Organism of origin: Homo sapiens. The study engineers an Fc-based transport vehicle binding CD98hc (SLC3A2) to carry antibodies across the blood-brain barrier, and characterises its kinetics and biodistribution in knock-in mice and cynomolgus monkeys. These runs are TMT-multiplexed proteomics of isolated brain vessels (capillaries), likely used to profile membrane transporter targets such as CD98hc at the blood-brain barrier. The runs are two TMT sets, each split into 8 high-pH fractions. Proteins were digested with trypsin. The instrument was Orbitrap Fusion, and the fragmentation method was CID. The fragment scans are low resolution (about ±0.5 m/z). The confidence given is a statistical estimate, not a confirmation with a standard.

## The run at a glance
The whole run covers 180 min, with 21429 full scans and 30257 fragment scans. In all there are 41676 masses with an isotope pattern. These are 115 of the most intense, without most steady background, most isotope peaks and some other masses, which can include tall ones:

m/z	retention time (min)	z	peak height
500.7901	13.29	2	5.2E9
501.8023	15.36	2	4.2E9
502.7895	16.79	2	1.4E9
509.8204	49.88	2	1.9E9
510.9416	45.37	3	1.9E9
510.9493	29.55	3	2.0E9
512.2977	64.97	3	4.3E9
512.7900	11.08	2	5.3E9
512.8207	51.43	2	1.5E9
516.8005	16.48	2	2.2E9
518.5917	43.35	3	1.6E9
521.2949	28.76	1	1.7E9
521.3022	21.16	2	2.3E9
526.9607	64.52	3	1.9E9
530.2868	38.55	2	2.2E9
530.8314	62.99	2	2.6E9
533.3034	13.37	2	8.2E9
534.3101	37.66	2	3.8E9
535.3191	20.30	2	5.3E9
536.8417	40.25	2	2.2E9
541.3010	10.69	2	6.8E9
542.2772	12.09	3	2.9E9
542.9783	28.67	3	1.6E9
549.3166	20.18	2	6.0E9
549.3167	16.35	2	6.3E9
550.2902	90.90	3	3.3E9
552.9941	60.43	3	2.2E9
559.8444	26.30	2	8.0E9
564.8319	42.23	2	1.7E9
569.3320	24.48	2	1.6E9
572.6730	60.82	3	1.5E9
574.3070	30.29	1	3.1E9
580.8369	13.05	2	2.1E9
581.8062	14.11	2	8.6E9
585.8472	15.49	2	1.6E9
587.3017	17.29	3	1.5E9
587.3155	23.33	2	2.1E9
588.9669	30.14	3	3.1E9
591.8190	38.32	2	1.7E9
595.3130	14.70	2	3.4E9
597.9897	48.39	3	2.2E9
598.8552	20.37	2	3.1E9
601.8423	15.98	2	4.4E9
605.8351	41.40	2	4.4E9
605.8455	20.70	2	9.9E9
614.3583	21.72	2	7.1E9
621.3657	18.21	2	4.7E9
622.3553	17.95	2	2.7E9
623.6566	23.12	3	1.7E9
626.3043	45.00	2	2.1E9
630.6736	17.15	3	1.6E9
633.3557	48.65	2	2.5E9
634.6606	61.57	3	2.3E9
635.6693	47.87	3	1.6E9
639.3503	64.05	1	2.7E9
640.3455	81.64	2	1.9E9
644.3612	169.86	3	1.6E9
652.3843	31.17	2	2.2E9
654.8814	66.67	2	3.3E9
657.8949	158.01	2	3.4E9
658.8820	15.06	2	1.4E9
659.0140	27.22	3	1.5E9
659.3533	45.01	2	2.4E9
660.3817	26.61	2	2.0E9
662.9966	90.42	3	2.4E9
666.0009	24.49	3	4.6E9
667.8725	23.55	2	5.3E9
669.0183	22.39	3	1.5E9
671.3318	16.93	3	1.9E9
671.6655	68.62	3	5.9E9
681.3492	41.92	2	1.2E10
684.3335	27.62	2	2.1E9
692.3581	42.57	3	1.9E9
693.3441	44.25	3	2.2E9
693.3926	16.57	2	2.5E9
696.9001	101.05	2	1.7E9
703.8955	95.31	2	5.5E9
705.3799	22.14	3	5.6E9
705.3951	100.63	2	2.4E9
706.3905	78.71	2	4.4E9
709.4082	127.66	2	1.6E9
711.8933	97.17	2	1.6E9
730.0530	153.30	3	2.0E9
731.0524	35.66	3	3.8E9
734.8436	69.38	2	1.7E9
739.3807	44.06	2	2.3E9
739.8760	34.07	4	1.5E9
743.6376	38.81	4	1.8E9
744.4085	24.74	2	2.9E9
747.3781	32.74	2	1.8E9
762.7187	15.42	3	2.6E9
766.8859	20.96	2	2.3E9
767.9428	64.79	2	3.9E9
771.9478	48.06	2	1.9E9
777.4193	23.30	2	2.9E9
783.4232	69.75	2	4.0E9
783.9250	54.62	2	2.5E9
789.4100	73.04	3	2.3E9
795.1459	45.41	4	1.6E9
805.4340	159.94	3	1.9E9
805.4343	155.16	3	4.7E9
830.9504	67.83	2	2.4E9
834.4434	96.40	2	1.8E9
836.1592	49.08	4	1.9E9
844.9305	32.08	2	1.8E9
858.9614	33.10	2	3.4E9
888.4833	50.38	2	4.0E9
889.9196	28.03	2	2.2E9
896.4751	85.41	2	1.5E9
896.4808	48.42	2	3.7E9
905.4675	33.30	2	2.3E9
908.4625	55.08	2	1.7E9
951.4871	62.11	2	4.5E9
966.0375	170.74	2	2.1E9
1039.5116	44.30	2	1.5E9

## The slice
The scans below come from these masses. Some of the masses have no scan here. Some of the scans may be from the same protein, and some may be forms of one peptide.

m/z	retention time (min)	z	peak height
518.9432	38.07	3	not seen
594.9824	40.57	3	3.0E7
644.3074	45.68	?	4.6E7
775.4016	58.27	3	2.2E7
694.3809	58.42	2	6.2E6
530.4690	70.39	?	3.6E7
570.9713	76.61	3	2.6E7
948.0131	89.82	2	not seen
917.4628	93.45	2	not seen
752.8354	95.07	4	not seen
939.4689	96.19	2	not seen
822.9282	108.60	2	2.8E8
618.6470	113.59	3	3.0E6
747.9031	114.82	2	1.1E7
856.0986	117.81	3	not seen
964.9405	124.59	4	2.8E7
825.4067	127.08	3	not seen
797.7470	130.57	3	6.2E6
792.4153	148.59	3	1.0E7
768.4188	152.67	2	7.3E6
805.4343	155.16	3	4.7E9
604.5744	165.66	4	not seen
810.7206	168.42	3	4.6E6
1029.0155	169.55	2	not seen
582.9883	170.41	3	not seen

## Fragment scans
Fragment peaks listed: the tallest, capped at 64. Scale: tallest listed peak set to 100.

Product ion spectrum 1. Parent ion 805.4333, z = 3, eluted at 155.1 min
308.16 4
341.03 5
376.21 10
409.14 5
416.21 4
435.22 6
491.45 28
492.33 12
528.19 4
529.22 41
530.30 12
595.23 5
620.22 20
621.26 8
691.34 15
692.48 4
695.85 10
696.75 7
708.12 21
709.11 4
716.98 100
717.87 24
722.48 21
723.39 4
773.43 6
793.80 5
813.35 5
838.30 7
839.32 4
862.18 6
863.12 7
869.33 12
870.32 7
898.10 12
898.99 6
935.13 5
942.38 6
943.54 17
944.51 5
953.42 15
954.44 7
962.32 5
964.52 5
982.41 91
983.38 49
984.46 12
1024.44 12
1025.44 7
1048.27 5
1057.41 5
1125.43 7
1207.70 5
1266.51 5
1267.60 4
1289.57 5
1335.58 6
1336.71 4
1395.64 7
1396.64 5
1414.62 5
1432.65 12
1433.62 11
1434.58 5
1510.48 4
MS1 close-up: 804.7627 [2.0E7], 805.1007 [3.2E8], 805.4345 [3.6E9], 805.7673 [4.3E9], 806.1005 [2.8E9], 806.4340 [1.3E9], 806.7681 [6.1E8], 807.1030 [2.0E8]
Peak annotations: 376.21 = y1, 620.22 = y3, 691.34 = y4, 838.30 = y5, 953.42 = y6, 1024.44 = y7, 1125.43 = y8, 1335.58 = y10, 1432.65 = y11, 716.98 = y11^2+, 773.43 = y12^2+, 943.54 = y15^2+, 416.21 = b2, 529.22 = b3, 869.33 = b6, 982.41 = b7, 1289.57 = b10, 695.85 = b11^2+, 898.10 = b15^2+, 962.32 = b16^2+, 1414.62 = y11-18, 964.52 = b7-18, 722.48 = b12-18^2+, 708.12 = y11-18^2+ or y11-17^2+, 530.30 = b3 isotope, 621.26 = y3 isotope, 692.48 = y4 isotope, 839.32 = y5 isotope, 870.32 = b6 isotope, 983.38 = b7 isotope, 1025.44 = y7 isotope, 1336.71 = y10 isotope, 1433.62 = y11 isotope
Interpretation: (+229.16)-DAIPENLPPLTADFAEDK(+229.16)
Confidence: confident, 99%
Protein: Albumin (ALB, P02769, Bos taurus), a common contaminant

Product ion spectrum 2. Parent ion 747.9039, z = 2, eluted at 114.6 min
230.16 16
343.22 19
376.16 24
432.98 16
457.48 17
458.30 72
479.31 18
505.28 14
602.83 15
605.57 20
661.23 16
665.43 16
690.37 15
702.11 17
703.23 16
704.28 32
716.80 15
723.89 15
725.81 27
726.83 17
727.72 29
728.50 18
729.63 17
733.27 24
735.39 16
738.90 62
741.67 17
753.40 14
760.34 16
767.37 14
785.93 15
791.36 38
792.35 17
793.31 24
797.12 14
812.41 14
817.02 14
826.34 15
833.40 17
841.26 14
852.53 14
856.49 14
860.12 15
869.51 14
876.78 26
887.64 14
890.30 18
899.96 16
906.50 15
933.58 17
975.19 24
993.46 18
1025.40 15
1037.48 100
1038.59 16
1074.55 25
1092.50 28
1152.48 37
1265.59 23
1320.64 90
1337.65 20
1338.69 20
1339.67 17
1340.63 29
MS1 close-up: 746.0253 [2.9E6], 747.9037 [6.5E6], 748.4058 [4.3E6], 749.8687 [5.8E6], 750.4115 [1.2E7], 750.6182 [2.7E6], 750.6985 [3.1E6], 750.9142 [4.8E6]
Peak annotations: 704.28 = y6, 833.40 = y7, 890.30 = y8, 1037.48 = y9, 1152.48 = y10, 343.22 = b1, 458.30 = b2, 791.36 = b5, 993.46 = b7, 1092.50 = b8, 1320.64 = b10, 1074.55 = b8-18, 738.90 = precursor-18^2+, 792.35 = b5 isotope, 1038.59 = y9 isotope
Interpretation: (+229.16)-LDFGETTVLDR
Confidence: confident, 99%
Protein: Mitogen-activated protein kinase kinase kinase 5 (MAP3K5, Q99683)

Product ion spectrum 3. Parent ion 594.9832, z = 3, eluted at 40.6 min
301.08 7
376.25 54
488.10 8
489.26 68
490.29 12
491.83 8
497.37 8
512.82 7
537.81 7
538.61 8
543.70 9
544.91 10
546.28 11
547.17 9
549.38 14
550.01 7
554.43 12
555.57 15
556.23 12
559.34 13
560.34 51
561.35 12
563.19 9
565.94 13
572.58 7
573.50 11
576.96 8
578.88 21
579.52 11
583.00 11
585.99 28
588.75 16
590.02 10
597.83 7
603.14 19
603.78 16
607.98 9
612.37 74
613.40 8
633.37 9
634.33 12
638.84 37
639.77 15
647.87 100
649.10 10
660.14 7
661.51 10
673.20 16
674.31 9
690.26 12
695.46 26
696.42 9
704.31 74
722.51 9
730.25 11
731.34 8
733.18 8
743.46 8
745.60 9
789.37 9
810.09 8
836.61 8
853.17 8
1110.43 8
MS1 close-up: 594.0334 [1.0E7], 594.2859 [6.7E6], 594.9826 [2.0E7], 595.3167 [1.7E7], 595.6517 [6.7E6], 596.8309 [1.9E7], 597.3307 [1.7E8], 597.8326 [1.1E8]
Peak annotations: 376.25 = y1, 489.26 = y2, 560.34 = y3, 544.91 = y8^2+, 730.25 = y11^2+, 853.17 = b7, 491.83 = b8^2+, 1110.43 = b9, 555.57 = b9^2+, 612.37 = b10^2+, 647.87 = b11^2+, 704.31 = b12^2+, 638.84 = b11-18^2+, 673.20 = y10^2+ or y4, 695.46 = b12-18^2+ or b5, 490.29 = y2 isotope, 561.35 = y3 isotope
Interpretation: WHNQETGEQIAIK(+229.16)
Confidence: confident, 99%
Protein: Inhibitor of nuclear factor kappa-B kinase subunit beta (IKBKB, O14920)

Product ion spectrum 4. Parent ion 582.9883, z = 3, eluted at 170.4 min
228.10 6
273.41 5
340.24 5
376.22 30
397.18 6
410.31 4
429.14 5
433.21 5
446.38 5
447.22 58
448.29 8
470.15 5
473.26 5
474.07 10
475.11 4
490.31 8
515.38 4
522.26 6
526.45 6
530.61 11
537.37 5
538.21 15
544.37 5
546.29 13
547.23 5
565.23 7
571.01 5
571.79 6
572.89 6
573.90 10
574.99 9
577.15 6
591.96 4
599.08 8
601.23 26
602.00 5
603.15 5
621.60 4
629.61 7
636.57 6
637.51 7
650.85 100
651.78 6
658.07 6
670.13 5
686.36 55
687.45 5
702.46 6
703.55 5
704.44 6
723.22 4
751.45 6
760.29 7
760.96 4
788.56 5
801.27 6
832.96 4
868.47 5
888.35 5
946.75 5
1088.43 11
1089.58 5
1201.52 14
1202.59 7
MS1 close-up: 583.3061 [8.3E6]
Peak annotations: 376.22 = y1, 447.22 = y2, 546.29 = y3, 788.56 = y5, 760.29 = y11^2+, 228.10 = b2, 470.15 = b4, 599.08 = b5, 1088.43 = b9, 1201.52 = b10, 601.23 = b10^2+, 650.85 = b11^2+, 686.36 = b12^2+ or b6, 448.29 = y2 isotope, 547.23 = y3 isotope, 1089.58 = b9 isotope, 1202.59 = b10 isotope
Interpretation: NILEESLC(+57.02)ELVAK(+229.16)
Confidence: confident, 99%
Protein: DNA-dependent protein kinase catalytic subunit (PRKDC, P78527)

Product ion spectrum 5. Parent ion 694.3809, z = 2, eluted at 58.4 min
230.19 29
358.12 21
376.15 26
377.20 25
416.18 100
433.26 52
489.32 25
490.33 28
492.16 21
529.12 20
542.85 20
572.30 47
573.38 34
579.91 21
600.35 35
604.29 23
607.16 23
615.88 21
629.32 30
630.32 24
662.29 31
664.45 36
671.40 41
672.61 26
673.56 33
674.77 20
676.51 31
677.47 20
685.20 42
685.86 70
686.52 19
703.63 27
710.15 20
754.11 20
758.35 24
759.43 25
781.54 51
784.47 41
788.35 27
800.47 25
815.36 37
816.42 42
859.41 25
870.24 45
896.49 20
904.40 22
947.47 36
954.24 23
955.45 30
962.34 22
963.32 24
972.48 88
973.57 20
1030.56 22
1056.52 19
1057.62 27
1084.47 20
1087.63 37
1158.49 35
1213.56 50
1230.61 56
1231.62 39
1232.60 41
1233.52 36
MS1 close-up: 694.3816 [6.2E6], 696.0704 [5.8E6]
Peak annotations: 604.29 = y4, 788.35 = y6, 859.41 = y7, 972.48 = y8, 1087.63 = y9, 416.18 = b2, 600.35 = b4, 671.40 = b5, 784.47 = b6, 947.47 = b7, 1084.47 = b8, 542.85 = b8^2+, 1213.56 = b9, 572.30 = a4, 685.20 = precursor-18^2+, 973.57 = y8 isotope
Interpretation: (+229.16)-ADLAAIYHER
Confidence: confident, 99%
Protein: Glycerophosphocholine cholinephosphodiesterase ENPP6 (ENPP6, Q6UWR7)

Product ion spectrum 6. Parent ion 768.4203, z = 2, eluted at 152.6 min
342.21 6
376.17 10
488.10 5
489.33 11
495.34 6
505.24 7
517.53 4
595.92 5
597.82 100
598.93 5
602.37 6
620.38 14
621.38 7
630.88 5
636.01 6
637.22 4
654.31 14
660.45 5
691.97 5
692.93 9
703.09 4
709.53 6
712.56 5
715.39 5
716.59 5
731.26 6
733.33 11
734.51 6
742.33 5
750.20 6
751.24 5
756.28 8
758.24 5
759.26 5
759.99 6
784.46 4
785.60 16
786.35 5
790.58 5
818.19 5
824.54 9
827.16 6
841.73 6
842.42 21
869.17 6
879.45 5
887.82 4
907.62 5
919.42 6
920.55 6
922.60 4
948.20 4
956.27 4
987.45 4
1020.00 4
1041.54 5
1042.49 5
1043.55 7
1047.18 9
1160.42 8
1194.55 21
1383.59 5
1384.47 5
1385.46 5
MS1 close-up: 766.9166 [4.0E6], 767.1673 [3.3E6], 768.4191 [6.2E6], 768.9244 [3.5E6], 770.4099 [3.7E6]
Peak annotations: 376.17 = y1, 489.33 = y2, 709.53 = y4, 824.54 = y5, 1194.55 = y8, 597.82 = y8^2+, 654.31 = y9^2+, 342.21 = b3, 827.16 = b7, 1047.18 = b9, 1160.42 = b10, 919.42 = y6-18
Interpretation: DILPC(+57.02)LDGYLK(+229.16)
Confidence: confident, 99%
Protein: DNA-dependent protein kinase catalytic subunit (PRKDC, P78527)

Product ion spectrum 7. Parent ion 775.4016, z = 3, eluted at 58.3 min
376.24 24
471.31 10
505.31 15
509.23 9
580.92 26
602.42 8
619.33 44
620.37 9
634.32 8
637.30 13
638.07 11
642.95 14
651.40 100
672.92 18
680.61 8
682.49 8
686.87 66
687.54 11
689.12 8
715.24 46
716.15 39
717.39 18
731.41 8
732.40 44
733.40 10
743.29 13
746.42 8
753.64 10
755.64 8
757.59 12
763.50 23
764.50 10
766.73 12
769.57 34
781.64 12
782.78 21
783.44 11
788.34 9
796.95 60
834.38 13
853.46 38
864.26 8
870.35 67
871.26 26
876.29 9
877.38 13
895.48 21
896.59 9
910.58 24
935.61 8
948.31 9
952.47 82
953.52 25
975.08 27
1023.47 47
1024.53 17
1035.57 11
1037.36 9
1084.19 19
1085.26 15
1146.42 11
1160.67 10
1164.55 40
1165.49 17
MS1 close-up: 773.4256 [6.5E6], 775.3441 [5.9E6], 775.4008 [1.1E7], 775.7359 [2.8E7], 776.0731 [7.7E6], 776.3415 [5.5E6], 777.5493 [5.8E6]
Peak annotations: 376.24 = y1, 505.31 = y2, 619.33 = y3, 732.40 = y4, 895.48 = y5, 952.47 = y6, 1023.47 = y7, 1160.67 = y8, 580.92 = y8^2+, 689.12 = y10^2+, 781.64 = y12^2+, 471.31 = b2, 634.32 = b3, 763.50 = b4, 834.38 = b5, 1035.57 = b7, 1164.55 = b8, 651.40 = b9^2+, 686.87 = b10^2+, 715.24 = b11^2+, 796.95 = b12^2+, 853.46 = b13^2+, 910.58 = b14^2+, 602.42 = y3-17, 680.61 = y10-17^2+, 975.08 = b15^2+ or y15-18^2+, 769.57 = precursor-18^3+, 620.37 = y3 isotope, 733.40 = y4 isotope, 764.50 = b4 isotope, 896.59 = y5 isotope, 953.52 = y6 isotope, 1024.53 = y7 isotope, 1165.49 = b8 isotope
Interpretation: (+229.16)-QLYEANSEHAGYLNEK(+229.16)
Confidence: confident, 99%
Protein: SPARC-like protein 1 (SPARCL1, Q14515)

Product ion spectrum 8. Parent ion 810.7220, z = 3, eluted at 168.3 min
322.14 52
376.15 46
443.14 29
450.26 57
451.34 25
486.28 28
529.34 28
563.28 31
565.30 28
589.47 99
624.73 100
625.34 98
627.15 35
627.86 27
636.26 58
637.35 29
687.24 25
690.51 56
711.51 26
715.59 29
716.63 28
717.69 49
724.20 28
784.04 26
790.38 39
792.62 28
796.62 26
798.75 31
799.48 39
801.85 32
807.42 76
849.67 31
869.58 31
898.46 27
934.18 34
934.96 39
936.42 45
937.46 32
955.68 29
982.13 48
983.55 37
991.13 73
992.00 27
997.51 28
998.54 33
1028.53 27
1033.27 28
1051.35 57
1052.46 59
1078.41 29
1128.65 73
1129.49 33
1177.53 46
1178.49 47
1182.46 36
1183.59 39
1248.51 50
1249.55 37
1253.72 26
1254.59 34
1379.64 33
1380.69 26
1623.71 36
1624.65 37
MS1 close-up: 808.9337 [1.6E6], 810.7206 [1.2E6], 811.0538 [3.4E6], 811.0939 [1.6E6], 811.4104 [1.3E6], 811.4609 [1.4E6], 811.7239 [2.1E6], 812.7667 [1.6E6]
Peak annotations: 322.14 = y2, 563.28 = y4, 807.42 = y6, 936.42 = y7, 1051.35 = y8, 1182.46 = y9, 1253.72 = y10, 627.15 = y10^2+, 849.67 = y14^2+, 565.30 = b3, 636.26 = b4, 1078.41 = b8, 1177.53 = b9, 589.47 = b9^2+, 1248.51 = b10, 624.73 = b10^2+, 1379.64 = b11, 690.51 = b11^2+, 1623.71 = b13, 934.18 = b15^2+, 991.13 = b16^2+, 1128.65 = b18^2+, 982.13 = b16-18^2+, 450.26 = y3 or a2, 637.35 = b4 isotope, 937.46 = y7 isotope, 1249.55 = b10 isotope, 1380.69 = b11 isotope, 1624.65 = b13 isotope
Interpretation: (+229.16)-FTSAPDDDVAMDEPFLQFR
Confidence: confident, 99%
Protein: FERM domain-containing protein 8 (FRMD8, Q9BZ67) (or a close relative)

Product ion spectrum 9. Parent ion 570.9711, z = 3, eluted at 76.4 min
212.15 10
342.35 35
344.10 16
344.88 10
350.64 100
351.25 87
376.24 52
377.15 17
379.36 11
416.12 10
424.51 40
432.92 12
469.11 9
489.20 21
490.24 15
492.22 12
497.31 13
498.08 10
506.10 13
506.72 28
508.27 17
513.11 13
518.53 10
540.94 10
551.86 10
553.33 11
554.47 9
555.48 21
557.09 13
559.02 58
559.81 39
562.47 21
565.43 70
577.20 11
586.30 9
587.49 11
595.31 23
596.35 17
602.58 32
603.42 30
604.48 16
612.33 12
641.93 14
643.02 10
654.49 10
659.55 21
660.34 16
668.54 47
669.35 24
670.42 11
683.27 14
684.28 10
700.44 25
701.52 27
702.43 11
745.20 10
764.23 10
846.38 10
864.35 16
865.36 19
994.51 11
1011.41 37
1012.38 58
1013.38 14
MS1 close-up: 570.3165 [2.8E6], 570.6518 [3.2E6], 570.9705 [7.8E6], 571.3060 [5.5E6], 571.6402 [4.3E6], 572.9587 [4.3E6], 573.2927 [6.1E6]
Peak annotations: 376.24 = y1, 489.20 = y2, 603.42 = y3, 700.44 = y4, 350.64 = y4^2+, 559.02 = y8^2+, 602.58 = y9^2+, 508.27 = b4, 595.31 = b5, 864.35 = b8, 432.92 = b8^2+, 1011.41 = b9, 506.72 = b9^2+, 668.54 = b12^2+, 577.20 = b5-18, 846.38 = b8-18, 497.31 = b9-18^2+
Interpretation: EHQISPGDFPNLK(+229.16)
Confidence: confident, 99%
Protein: EH domain-containing protein 3 (EHD3, Q9NZN3)

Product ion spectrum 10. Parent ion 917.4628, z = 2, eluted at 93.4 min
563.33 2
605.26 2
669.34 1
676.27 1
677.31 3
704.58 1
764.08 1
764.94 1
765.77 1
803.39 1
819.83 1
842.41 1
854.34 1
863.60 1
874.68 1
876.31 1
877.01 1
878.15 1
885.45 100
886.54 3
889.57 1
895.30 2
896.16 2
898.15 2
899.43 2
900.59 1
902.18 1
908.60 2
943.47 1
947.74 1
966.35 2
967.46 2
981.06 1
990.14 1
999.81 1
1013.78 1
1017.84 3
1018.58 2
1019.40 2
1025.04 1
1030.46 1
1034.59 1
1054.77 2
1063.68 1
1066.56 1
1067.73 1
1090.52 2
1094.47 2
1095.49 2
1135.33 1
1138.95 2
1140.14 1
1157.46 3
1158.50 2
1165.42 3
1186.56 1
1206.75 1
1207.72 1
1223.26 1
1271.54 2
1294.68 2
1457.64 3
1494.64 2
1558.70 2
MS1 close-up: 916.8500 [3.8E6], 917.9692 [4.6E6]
Peak annotations: 967.46 = y8, 1165.42 = y10, 1457.64 = y12, 1271.54 = b8, 908.60 = precursor-18^2+
Interpretation: (+229.16)-M(+15.99)YEVVYQIGTETR
Confidence: fairly confident, 90%
Protein: Prenylcysteine oxidase 1 (PCYOX1, Q9UHG3)

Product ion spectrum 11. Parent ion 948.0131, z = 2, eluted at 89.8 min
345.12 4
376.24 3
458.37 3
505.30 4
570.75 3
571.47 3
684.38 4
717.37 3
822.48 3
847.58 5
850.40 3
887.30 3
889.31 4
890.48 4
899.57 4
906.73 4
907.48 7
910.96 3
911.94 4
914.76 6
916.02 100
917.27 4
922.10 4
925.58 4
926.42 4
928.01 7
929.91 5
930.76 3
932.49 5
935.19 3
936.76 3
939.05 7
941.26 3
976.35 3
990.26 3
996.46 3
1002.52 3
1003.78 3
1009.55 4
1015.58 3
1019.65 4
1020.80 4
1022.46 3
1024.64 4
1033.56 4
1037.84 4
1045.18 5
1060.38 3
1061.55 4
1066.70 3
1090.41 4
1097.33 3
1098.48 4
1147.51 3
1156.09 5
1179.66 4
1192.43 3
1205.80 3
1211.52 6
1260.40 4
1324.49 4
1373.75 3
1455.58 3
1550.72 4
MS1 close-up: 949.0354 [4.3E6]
Peak annotations: 376.24 = y1, 505.30 = y2, 996.46 = y6, 1211.52 = y8, 1324.49 = y9, 1550.72 = y11, 345.12 = b1, 458.37 = b2, 571.47 = b3, 684.38 = b4, 899.57 = b6, 1373.75 = b10-17
Interpretation: (+229.16)-DLLLNTM(+15.99)SQEEK(+229.16)
Confidence: fairly confident, 90%
Protein: DNA-dependent protein kinase catalytic subunit (PRKDC, P78527)

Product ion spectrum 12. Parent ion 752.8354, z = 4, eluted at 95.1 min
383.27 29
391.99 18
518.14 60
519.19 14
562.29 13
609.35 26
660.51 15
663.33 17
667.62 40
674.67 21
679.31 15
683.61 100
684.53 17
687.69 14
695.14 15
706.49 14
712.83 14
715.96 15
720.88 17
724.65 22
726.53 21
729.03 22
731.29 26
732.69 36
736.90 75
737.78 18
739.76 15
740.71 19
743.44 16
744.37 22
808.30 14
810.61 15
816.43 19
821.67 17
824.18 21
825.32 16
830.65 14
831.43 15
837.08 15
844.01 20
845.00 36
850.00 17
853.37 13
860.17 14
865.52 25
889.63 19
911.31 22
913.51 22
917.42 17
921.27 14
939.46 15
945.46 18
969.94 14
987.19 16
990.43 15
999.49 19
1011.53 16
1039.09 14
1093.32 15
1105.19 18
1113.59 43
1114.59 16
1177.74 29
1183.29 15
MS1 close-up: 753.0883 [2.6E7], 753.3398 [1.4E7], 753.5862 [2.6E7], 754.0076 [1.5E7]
Peak annotations: 518.14 = y4, 845.00 = y13^2+, 913.51 = y14^2+, 1093.32 = y17^2+, 562.29 = b4, 999.49 = b15^2+, 1113.59 = b17^2+, 1177.74 = b18^2+, 1011.53 = y8 or y16^2+, 519.19 = y4 isotope
Interpretation: NYHM(+15.99)YVYPVHWQFSELDQHPMDR
Confidence: fairly confident, 95%
Protein: SPARC-like protein 1 (SPARCL1, Q14515)

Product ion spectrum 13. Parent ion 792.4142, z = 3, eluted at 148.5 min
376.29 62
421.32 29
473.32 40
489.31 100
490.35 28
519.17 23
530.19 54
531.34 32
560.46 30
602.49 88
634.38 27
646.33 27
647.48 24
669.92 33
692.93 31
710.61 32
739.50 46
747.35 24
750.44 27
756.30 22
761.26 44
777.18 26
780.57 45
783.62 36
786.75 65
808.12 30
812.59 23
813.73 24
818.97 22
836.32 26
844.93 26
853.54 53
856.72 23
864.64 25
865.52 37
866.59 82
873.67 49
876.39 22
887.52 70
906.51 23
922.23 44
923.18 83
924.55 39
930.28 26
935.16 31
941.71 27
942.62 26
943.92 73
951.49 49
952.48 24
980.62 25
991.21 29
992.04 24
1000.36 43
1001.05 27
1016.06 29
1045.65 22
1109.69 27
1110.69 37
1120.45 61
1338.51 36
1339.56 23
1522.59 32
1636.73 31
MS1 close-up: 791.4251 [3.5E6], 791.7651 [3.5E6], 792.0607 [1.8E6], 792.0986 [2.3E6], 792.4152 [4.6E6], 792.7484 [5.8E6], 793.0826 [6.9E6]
Peak annotations: 376.29 = y1, 489.31 = y2, 602.49 = y3, 739.50 = y4, 853.54 = y5, 924.55 = y6, 692.93 = y10^2+, 750.44 = y11^2+, 808.12 = y12^2+, 865.52 = y13^2+, 922.23 = y14^2+, 1016.06 = y16^2+, 646.33 = b4, 761.26 = b5, 876.39 = b6, 1120.45 = b8, 634.38 = b9^2+, 1338.51 = b10, 669.92 = b10^2+, 1522.59 = b12, 1636.73 = b13, 818.97 = b13^2+, 887.52 = b14^2+, 943.92 = b15^2+, 1000.36 = b16^2+, 906.51 = y6-18, 786.75 = precursor-18^3+, 490.35 = y2 isotope, 1339.56 = b10 isotope
Interpretation: (+229.16)-DGMLDDDEFALANHLIK(+229.16)
Confidence: confident, 99%
Protein: EH domain-containing protein 3 (EHD3, Q9NZN3)

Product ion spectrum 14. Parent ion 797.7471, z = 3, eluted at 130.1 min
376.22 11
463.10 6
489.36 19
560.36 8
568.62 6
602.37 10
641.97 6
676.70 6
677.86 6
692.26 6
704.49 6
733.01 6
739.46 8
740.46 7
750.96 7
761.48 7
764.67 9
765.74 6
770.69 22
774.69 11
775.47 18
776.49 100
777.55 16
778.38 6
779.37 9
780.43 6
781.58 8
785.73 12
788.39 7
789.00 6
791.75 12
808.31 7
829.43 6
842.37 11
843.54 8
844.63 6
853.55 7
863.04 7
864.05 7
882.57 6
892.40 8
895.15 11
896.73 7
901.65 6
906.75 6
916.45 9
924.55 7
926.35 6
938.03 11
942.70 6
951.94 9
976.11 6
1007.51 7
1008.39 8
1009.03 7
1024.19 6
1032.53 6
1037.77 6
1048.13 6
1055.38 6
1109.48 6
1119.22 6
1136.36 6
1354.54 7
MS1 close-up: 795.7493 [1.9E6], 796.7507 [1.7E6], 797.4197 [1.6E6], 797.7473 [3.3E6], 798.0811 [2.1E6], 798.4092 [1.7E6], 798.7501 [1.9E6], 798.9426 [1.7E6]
Compared with scan 13, the neutral mass is about 16.00 Da heavier. Recurring here: scan 13's y1, y2, y3, y4, y5 and y6. Shifted by that mass, divided by the ion's charge: scan 13's b6 to 892.40, b8 to 1136.36, b10 to 1354.54, b14^2+ to 895.15, b15^2+ to 951.94.
Peak annotations: 376.22 = y1, 489.36 = y2, 602.37 = y3, 739.46 = y4, 853.55 = y5, 924.55 = y6, 1037.77 = y7, 1024.19 = y16^2+, 892.40 = b6, 1007.51 = b7, 1136.36 = b8, 1354.54 = b10, 895.15 = b14^2+, 951.94 = b15^2+, 1008.39 = b16^2+, 791.75 = precursor-18^3+
Interpretation: (+229.16)-DGM(+15.99)LDDDEFALANHLIK(+229.16)
Confidence: confident, 99%
Protein: EH domain-containing protein 3 (EHD3, Q9NZN3)

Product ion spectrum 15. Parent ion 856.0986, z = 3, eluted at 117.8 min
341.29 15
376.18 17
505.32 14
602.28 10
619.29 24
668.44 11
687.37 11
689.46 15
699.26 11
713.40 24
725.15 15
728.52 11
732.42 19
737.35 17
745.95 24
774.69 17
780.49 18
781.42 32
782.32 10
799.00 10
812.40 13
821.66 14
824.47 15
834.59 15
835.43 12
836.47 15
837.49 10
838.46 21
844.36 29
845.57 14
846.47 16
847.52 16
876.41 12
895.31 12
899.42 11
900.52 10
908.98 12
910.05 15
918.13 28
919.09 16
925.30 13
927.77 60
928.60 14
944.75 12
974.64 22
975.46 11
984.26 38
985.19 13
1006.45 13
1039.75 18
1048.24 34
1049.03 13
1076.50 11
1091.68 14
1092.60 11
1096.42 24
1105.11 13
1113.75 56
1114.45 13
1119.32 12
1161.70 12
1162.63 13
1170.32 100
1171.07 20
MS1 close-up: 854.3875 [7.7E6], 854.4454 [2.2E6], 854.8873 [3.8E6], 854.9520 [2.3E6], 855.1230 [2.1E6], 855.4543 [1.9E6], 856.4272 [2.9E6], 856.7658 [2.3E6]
Against scan 7, this peptide measures about 242.09 Da heavier. The peaks in common include scan 7's y1, y2, y3, y4, y5 and y12^2+. Shifted by that mass, divided by the ion's charge: scan 7's b2 to 713.40 (b6 here), b3 to 876.41 (b7 here), b5 to 1076.50 (b9 here), b11^2+ to 836.47 (b15^2+ here), b12^2+ to 918.13 (b16^2+ here).
Peak annotations: 376.18 = y1, 505.32 = y2, 619.29 = y3, 732.42 = y4, 895.31 = y5, 745.95 = y11^2+, 781.42 = y12^2+, 927.77 = y14^2+, 984.26 = y15^2+, 1048.24 = y16^2+, 1113.75 = y17^2+, 1170.32 = y18^2+, 341.29 = b3, 713.40 = b6, 876.41 = b7, 1076.50 = b9, 836.47 = b15^2+, 918.13 = b16^2+, 974.64 = b17^2+, 602.28 = y3-17
Interpretation: NILMQLYEANSEHAGYLNEK(+229.16)
Confidence: confident, 99%
Protein: SPARC-like protein 1 (SPARCL1, Q14515)

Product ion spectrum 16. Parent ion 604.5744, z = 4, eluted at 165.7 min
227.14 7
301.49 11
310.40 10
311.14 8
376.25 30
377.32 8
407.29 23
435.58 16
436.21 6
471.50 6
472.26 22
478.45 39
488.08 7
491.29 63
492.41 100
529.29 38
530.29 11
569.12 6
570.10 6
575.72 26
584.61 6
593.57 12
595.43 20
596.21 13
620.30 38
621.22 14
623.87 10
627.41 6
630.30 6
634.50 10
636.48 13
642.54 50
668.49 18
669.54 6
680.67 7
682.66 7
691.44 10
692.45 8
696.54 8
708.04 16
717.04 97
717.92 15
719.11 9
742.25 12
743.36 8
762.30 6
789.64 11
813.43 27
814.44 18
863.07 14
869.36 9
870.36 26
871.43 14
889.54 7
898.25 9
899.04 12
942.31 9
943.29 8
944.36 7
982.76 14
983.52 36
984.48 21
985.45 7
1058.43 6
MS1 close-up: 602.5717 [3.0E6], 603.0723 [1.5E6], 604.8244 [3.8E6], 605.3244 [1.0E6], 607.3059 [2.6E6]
Relative to scan 1, this peptide measures about 0.99 Da heavier. Recurring here: scan 1's b3, y1, y3, y4 and y11^2+.
Peak annotations: 376.25 = y1, 491.29 = y2, 620.30 = y3, 691.44 = y4, 668.49 = y10^2+, 717.04 = y11^2+, 529.29 = b3, 870.36 = b6, 983.52 = b7, 492.41 = b7^2+, 696.54 = b11^2+, 789.64 = b13^2+, 863.07 = b14^2+, 708.04 = y11-18^2+, 889.54 = b15-18^2+, 377.32 = y1 isotope, 530.29 = b3 isotope, 621.22 = y3 isotope, 871.43 = b6 isotope, 984.48 = b7 isotope
Interpretation: (+229.16)-DAIPEN(+0.98)LPPLTADFAEDK(+229.16)
Confidence: leaning, 75%
Protein: Albumin (ALB, P02769, Bos taurus), a common contaminant, if the peptide is right

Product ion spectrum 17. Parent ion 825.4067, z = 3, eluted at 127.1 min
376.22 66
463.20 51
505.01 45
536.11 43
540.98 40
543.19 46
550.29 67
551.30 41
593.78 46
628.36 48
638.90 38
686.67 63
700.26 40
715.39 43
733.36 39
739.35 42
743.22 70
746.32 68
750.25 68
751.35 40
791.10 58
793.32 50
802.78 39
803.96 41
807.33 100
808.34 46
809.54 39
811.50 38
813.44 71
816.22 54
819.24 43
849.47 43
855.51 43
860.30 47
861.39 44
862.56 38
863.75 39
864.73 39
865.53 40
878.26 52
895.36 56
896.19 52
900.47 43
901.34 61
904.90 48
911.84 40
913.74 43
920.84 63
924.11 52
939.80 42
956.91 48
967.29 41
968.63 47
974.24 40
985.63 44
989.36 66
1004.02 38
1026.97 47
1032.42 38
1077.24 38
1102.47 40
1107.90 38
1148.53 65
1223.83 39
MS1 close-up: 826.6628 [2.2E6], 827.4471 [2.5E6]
Peak annotations: 733.36 = y6, 989.36 = y8, 1102.47 = y9, 816.22 = y13^2+, 746.32 = b4, 807.33 = b11^2+, 920.84 = b13^2+, 985.63 = b14^2+
Interpretation: (+229.16)-DTYHPLDDWIQQVETTQR
Confidence: confident, 99%
Protein: Dystonin (DST, Q03001)

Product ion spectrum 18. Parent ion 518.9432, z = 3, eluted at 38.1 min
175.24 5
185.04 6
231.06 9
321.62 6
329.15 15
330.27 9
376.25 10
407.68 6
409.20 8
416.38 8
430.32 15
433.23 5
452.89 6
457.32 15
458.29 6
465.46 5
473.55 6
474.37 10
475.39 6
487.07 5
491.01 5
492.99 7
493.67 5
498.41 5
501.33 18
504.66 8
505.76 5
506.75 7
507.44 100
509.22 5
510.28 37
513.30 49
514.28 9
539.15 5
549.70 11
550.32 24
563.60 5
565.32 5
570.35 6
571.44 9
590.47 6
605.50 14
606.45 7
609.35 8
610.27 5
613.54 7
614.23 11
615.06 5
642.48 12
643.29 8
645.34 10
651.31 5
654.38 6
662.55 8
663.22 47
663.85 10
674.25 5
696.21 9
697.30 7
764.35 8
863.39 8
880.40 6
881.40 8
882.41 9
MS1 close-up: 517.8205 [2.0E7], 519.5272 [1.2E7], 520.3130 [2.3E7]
Peak annotations: 175.24 = y1, 329.15 = y3, 457.32 = y4, 570.35 = y5, 492.99 = y10^2+, 571.44 = b4, 642.48 = b5, 549.70 = b10^2+, 614.23 = b11^2+, 513.30 = precursor-18^3+, 458.29 = y4 isotope
Interpretation: (+229.16)-GNLGAGN(+0.98)GNLQGPR
Confidence: tentative, 40%
Protein: Matrin-3 (MATR3, P43243), if the peptide is right

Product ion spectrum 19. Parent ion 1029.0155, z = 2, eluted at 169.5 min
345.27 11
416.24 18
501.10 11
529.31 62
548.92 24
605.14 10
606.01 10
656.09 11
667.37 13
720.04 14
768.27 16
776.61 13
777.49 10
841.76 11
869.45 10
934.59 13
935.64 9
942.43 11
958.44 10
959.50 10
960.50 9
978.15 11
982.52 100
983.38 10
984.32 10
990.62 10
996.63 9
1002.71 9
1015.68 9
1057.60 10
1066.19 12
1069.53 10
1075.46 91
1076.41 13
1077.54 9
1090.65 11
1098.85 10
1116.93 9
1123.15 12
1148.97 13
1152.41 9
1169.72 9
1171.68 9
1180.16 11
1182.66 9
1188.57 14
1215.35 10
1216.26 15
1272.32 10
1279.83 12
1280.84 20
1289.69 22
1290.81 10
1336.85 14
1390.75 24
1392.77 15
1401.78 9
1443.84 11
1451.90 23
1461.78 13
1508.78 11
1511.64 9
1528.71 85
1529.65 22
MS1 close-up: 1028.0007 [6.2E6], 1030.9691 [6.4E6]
Relative to scan 1, this peptide measures about 357.26 Da lighter. Recurring here: that scan's b2, b3, b6, b7 and b10. Moved by the same mass: that scan's y7 to 667.37 (y6 here), y8 to 768.27 (y7 here), y11 to 1075.46 (y10 here).
Peak annotations: 667.37 = y6, 768.27 = y7, 1075.46 = y10, 1188.57 = y11, 1528.71 = y14, 345.27 = b1, 416.24 = b2, 529.31 = b3, 869.45 = b6, 982.52 = b7, 1289.69 = b10, 1390.75 = b11, 1461.78 = b12, 1511.64 = y14-17, 1443.84 = b12-18, 983.38 = b7 isotope, 1076.41 = y10 isotope, 1290.81 = b10 isotope, 1529.65 = y14 isotope
Interpretation: (+229.16)-DAIPENLPPLTADFAED
Confidence: confident, 99%
Protein: Albumin (ALB, P02769, Bos taurus), a common contaminant

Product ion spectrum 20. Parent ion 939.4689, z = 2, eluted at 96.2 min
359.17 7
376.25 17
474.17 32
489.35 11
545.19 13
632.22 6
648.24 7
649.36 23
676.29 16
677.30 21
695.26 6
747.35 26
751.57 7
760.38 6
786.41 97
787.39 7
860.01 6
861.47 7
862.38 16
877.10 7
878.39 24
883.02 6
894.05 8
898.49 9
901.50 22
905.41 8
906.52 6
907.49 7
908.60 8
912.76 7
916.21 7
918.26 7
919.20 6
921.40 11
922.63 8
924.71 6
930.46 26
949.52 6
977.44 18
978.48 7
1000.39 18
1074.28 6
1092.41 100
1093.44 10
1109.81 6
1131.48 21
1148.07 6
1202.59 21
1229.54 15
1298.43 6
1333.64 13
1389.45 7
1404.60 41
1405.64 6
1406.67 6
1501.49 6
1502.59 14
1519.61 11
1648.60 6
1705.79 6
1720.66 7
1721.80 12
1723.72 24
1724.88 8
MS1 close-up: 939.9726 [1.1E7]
Peak annotations: 376.25 = y1, 489.35 = y2, 649.36 = y3, 786.41 = y4, 901.50 = y5, 1000.39 = y6, 1131.48 = y7, 1202.59 = y8, 1333.64 = y9, 1404.60 = y10, 1519.61 = y11, 760.38 = y11^2+, 474.17 = b2, 545.19 = b3, 676.29 = b4, 747.35 = b5, 878.39 = b6, 977.44 = b7, 1092.41 = b8, 1229.54 = b9, 1389.45 = b10, 695.26 = b10^2+, 1502.59 = b11, 648.24 = a4, 949.52 = a7, 930.46 = precursor-18^2+, 787.39 = y4 isotope, 978.48 = b7 isotope, 1093.44 = b8 isotope, 1405.64 = y10 isotope
Interpretation: (+229.16)-EDAMAMVDHC(+57.02)LK(+229.16)
Confidence: confident, 99%
Protein: Matrin-3 (MATR3, P43243)

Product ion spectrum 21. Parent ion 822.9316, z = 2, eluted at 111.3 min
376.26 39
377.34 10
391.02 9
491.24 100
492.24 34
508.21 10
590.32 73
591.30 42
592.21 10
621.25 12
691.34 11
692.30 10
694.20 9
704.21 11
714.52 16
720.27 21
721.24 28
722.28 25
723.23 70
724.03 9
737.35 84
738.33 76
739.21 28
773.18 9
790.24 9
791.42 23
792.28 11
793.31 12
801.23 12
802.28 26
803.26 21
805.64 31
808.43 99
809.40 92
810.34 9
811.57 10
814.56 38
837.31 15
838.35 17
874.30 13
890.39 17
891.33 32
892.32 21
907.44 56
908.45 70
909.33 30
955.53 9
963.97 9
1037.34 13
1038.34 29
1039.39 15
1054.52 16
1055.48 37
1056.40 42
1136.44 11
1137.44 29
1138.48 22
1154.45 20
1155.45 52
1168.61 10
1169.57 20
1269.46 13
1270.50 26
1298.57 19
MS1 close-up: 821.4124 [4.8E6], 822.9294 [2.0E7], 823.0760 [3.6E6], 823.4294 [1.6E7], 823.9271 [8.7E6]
Peak annotations: 376.26 = y1, 491.24 = y2, 590.32 = y3, 737.35 = y4, 808.43 = y5, 907.44 = y6, 1054.52 = y7, 1168.61 = y8, 723.23 = y10^2+, 837.31 = b7, 908.45 = b8, 1055.48 = b9, 1154.45 = b10, 1269.46 = b11, 791.42 = y5-17, 720.27 = b6-18, 721.24 = b6-17, 890.39 = b8-18, 891.33 = b8-17, 1038.34 = b9-17, 1136.44 = b10-18, 1137.44 = b10-17, 377.34 = y1 isotope, 492.24 = y2 isotope, 792.28 = y5-17 isotope, 892.32 = b8-17 isotope, 909.33 = b8 isotope, 1039.39 = b9-17 isotope, 1138.48 = b10-17 isotope
Interpretation: TVM(+15.99)ENFVAFVDK(+229.16)
Confidence: confident, 99%
Protein: Albumin (ALB, P02769, Bos taurus), a common contaminant

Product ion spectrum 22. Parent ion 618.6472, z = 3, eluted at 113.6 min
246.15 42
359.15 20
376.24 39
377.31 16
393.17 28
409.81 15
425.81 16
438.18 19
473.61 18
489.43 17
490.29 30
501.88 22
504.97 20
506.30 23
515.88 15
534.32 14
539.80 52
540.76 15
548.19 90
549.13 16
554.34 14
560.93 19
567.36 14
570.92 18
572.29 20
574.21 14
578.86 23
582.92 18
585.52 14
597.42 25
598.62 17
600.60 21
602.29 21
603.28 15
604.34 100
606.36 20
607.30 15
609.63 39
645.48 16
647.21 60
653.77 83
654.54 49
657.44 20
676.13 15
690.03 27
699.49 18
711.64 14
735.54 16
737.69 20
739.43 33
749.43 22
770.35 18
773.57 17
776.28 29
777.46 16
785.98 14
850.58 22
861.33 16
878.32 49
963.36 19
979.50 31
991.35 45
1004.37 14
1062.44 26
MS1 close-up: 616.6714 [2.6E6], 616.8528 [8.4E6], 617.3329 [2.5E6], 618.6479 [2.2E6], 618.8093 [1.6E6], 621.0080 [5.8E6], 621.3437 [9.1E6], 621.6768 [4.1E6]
Peak annotations: 548.19 = y4, 647.21 = y5, 776.28 = y6, 438.18 = y7^2+, 1004.37 = y8, 393.17 = b1, 979.50 = b6, 490.29 = b6^2+, 539.80 = b7^2+, 604.34 = b8^2+, 653.77 = b9^2+, 549.13 = y4 isotope, 777.46 = y6 isotope
Interpretation: (+229.16)-YNFPVEVEVPM(+15.99)ER
Confidence: confident, 99%
Protein: DNA-dependent protein kinase catalytic subunit (PRKDC, P78527)

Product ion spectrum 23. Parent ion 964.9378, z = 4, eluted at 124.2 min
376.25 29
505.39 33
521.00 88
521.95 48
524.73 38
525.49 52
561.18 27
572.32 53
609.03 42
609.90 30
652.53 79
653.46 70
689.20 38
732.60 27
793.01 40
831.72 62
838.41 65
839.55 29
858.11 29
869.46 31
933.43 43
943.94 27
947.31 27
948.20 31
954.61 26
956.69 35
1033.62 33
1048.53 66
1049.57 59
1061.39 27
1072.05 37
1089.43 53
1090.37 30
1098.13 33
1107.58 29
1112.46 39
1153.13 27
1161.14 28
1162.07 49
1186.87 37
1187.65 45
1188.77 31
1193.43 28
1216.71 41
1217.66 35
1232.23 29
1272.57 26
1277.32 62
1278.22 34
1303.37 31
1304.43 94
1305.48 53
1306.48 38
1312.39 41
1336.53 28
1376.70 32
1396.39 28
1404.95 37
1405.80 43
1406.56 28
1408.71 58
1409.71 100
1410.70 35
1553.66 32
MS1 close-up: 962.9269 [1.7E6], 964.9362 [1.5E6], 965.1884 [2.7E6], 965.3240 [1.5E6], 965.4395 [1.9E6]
Peak annotations: 376.25 = y1, 505.39 = y2, 652.53 = y3, 838.41 = y5, 1048.53 = y7, 1216.71 = y9, 609.03 = y9^2+, 1376.70 = y10, 732.60 = y11^2+, 1404.95 = b22^2+, 943.94 = y15-18^2+, 1232.23 = b19-18^2+, 947.31 = a6, 839.55 = y5 isotope, 1217.66 = y9 isotope
Interpretation: (+229.16)-VC(+57.02)ELDEN(+0.98)NTPMC(+57.02)VC(+57.02)QDPTSC(+57.02)PAPIGEFEK(+229.16)
Confidence: doubtful, 35%
Other possibilities: (+229.16)-VC(+57.02)ELDENNTPMC(+57.02)VC(+57.02)QDPTSC(+57.02)PAPIGEFEK(+229.16) isolated at M+1 (doubtful, 20%); (+229.16)-VC(+57.02)ELDENN(+0.98)TPMC(+57.02)VC(+57.02)QDPTSC(+57.02)PAPIGEFEK(+229.16) (doubtful, 20%); (+229.16)-VC(+57.02)ELDENNTPMC(+57.02)VC(+57.02)Q(+0.98)DPTSC(+57.02)PAPIGEFEK(+229.16) (doubtful, 10%)
Protein: SPARC (SPARC, P09486)

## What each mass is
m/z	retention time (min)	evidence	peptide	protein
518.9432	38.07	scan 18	(+229.16)-GNLGAGN(+0.98)GNLQGPR (only a guess)	MATR3, if the peptide is right
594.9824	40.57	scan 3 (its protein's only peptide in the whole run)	WHNQETGEQIAIK(+229.16)	IKBKB (rests on one peptide)
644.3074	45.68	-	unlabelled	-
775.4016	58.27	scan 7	(+229.16)-QLYEANSEHAGYLNEK(+229.16)	SPARCL1
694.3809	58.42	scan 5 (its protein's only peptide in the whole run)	(+229.16)-ADLAAIYHER	ENPP6 (rests on one peptide)
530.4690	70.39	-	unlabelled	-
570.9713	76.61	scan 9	EHQISPGDFPNLK(+229.16)	EHD3
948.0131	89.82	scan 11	(+229.16)-DLLLNTM(+15.99)SQEEK(+229.16)	PRKDC
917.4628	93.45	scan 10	(+229.16)-M(+15.99)YEVVYQIGTETR	PCYOX1
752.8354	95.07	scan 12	NYHM(+15.99)YVYPVHWQFSELDQHPMDR	SPARCL1
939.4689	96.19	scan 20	(+229.16)-EDAMAMVDHC(+57.02)LK(+229.16)	MATR3
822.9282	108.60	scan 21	TVM(+15.99)ENFVAFVDK(+229.16)	ALB of Bos taurus, a contaminant
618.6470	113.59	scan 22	(+229.16)-YNFPVEVEVPM(+15.99)ER	PRKDC
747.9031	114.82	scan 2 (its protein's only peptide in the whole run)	(+229.16)-LDFGETTVLDR	MAP3K5 (rests on one peptide)
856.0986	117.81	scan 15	NILMQLYEANSEHAGYLNEK(+229.16)	SPARCL1
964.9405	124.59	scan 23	(+229.16)-VC(+57.02)ELDEN(+0.98)NTPMC(+57.02)VC(+57.02)QDPTSC(+57.02)PAPIGEFEK(+229.16) (modification uncertain)	SPARC
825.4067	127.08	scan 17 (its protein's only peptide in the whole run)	(+229.16)-DTYHPLDDWIQQVETTQR	DST (rests on one peptide)
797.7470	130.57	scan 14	(+229.16)-DGM(+15.99)LDDDEFALANHLIK(+229.16)	EHD3
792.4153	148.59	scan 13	(+229.16)-DGMLDDDEFALANHLIK(+229.16)	EHD3
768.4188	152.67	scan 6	DILPC(+57.02)LDGYLK(+229.16)	PRKDC
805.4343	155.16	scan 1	(+229.16)-DAIPENLPPLTADFAEDK(+229.16)	ALB of Bos taurus, a contaminant
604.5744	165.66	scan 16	(+229.16)-DAIPEN(+0.98)LPPLTADFAEDK(+229.16) (uncertain)	ALB of Bos taurus, a contaminant, if the peptide is right
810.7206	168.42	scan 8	(+229.16)-FTSAPDDDVAMDEPFLQFR	FRMD8 (or a close relative)
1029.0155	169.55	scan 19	(+229.16)-DAIPENLPPLTADFAED	ALB of Bos taurus, a contaminant
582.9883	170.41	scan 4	NILEESLC(+57.02)ELVAK(+229.16)	PRKDC

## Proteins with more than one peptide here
- Scans 1, 19 and 21: 3 peptides of Albumin (ALB, P02769, Bos taurus), a common contaminant. These scans cover residues 319-336 and 569-580 of its 607 residues. Scan 16 may belong here too.
- Scans 4, 6, 11 and 22: 4 peptides of DNA-dependent protein kinase catalytic subunit (PRKDC, P78527). These scans cover residues 791-801, 1988-2000, 2335-2347 and 3814-3825 of its 4128 residues.
- Scans 7, 12 and 15: 3 peptides of SPARC-like protein 1 (SPARCL1, Q14515). These scans cover residues 533-552 and 584-606 of its 664 residues.
- Scans 9, 13 and 14: 2 peptides of EH domain-containing protein 3 (EHD3, Q9NZN3). These scans cover residues 345-357 and 493-509 of its 535 residues.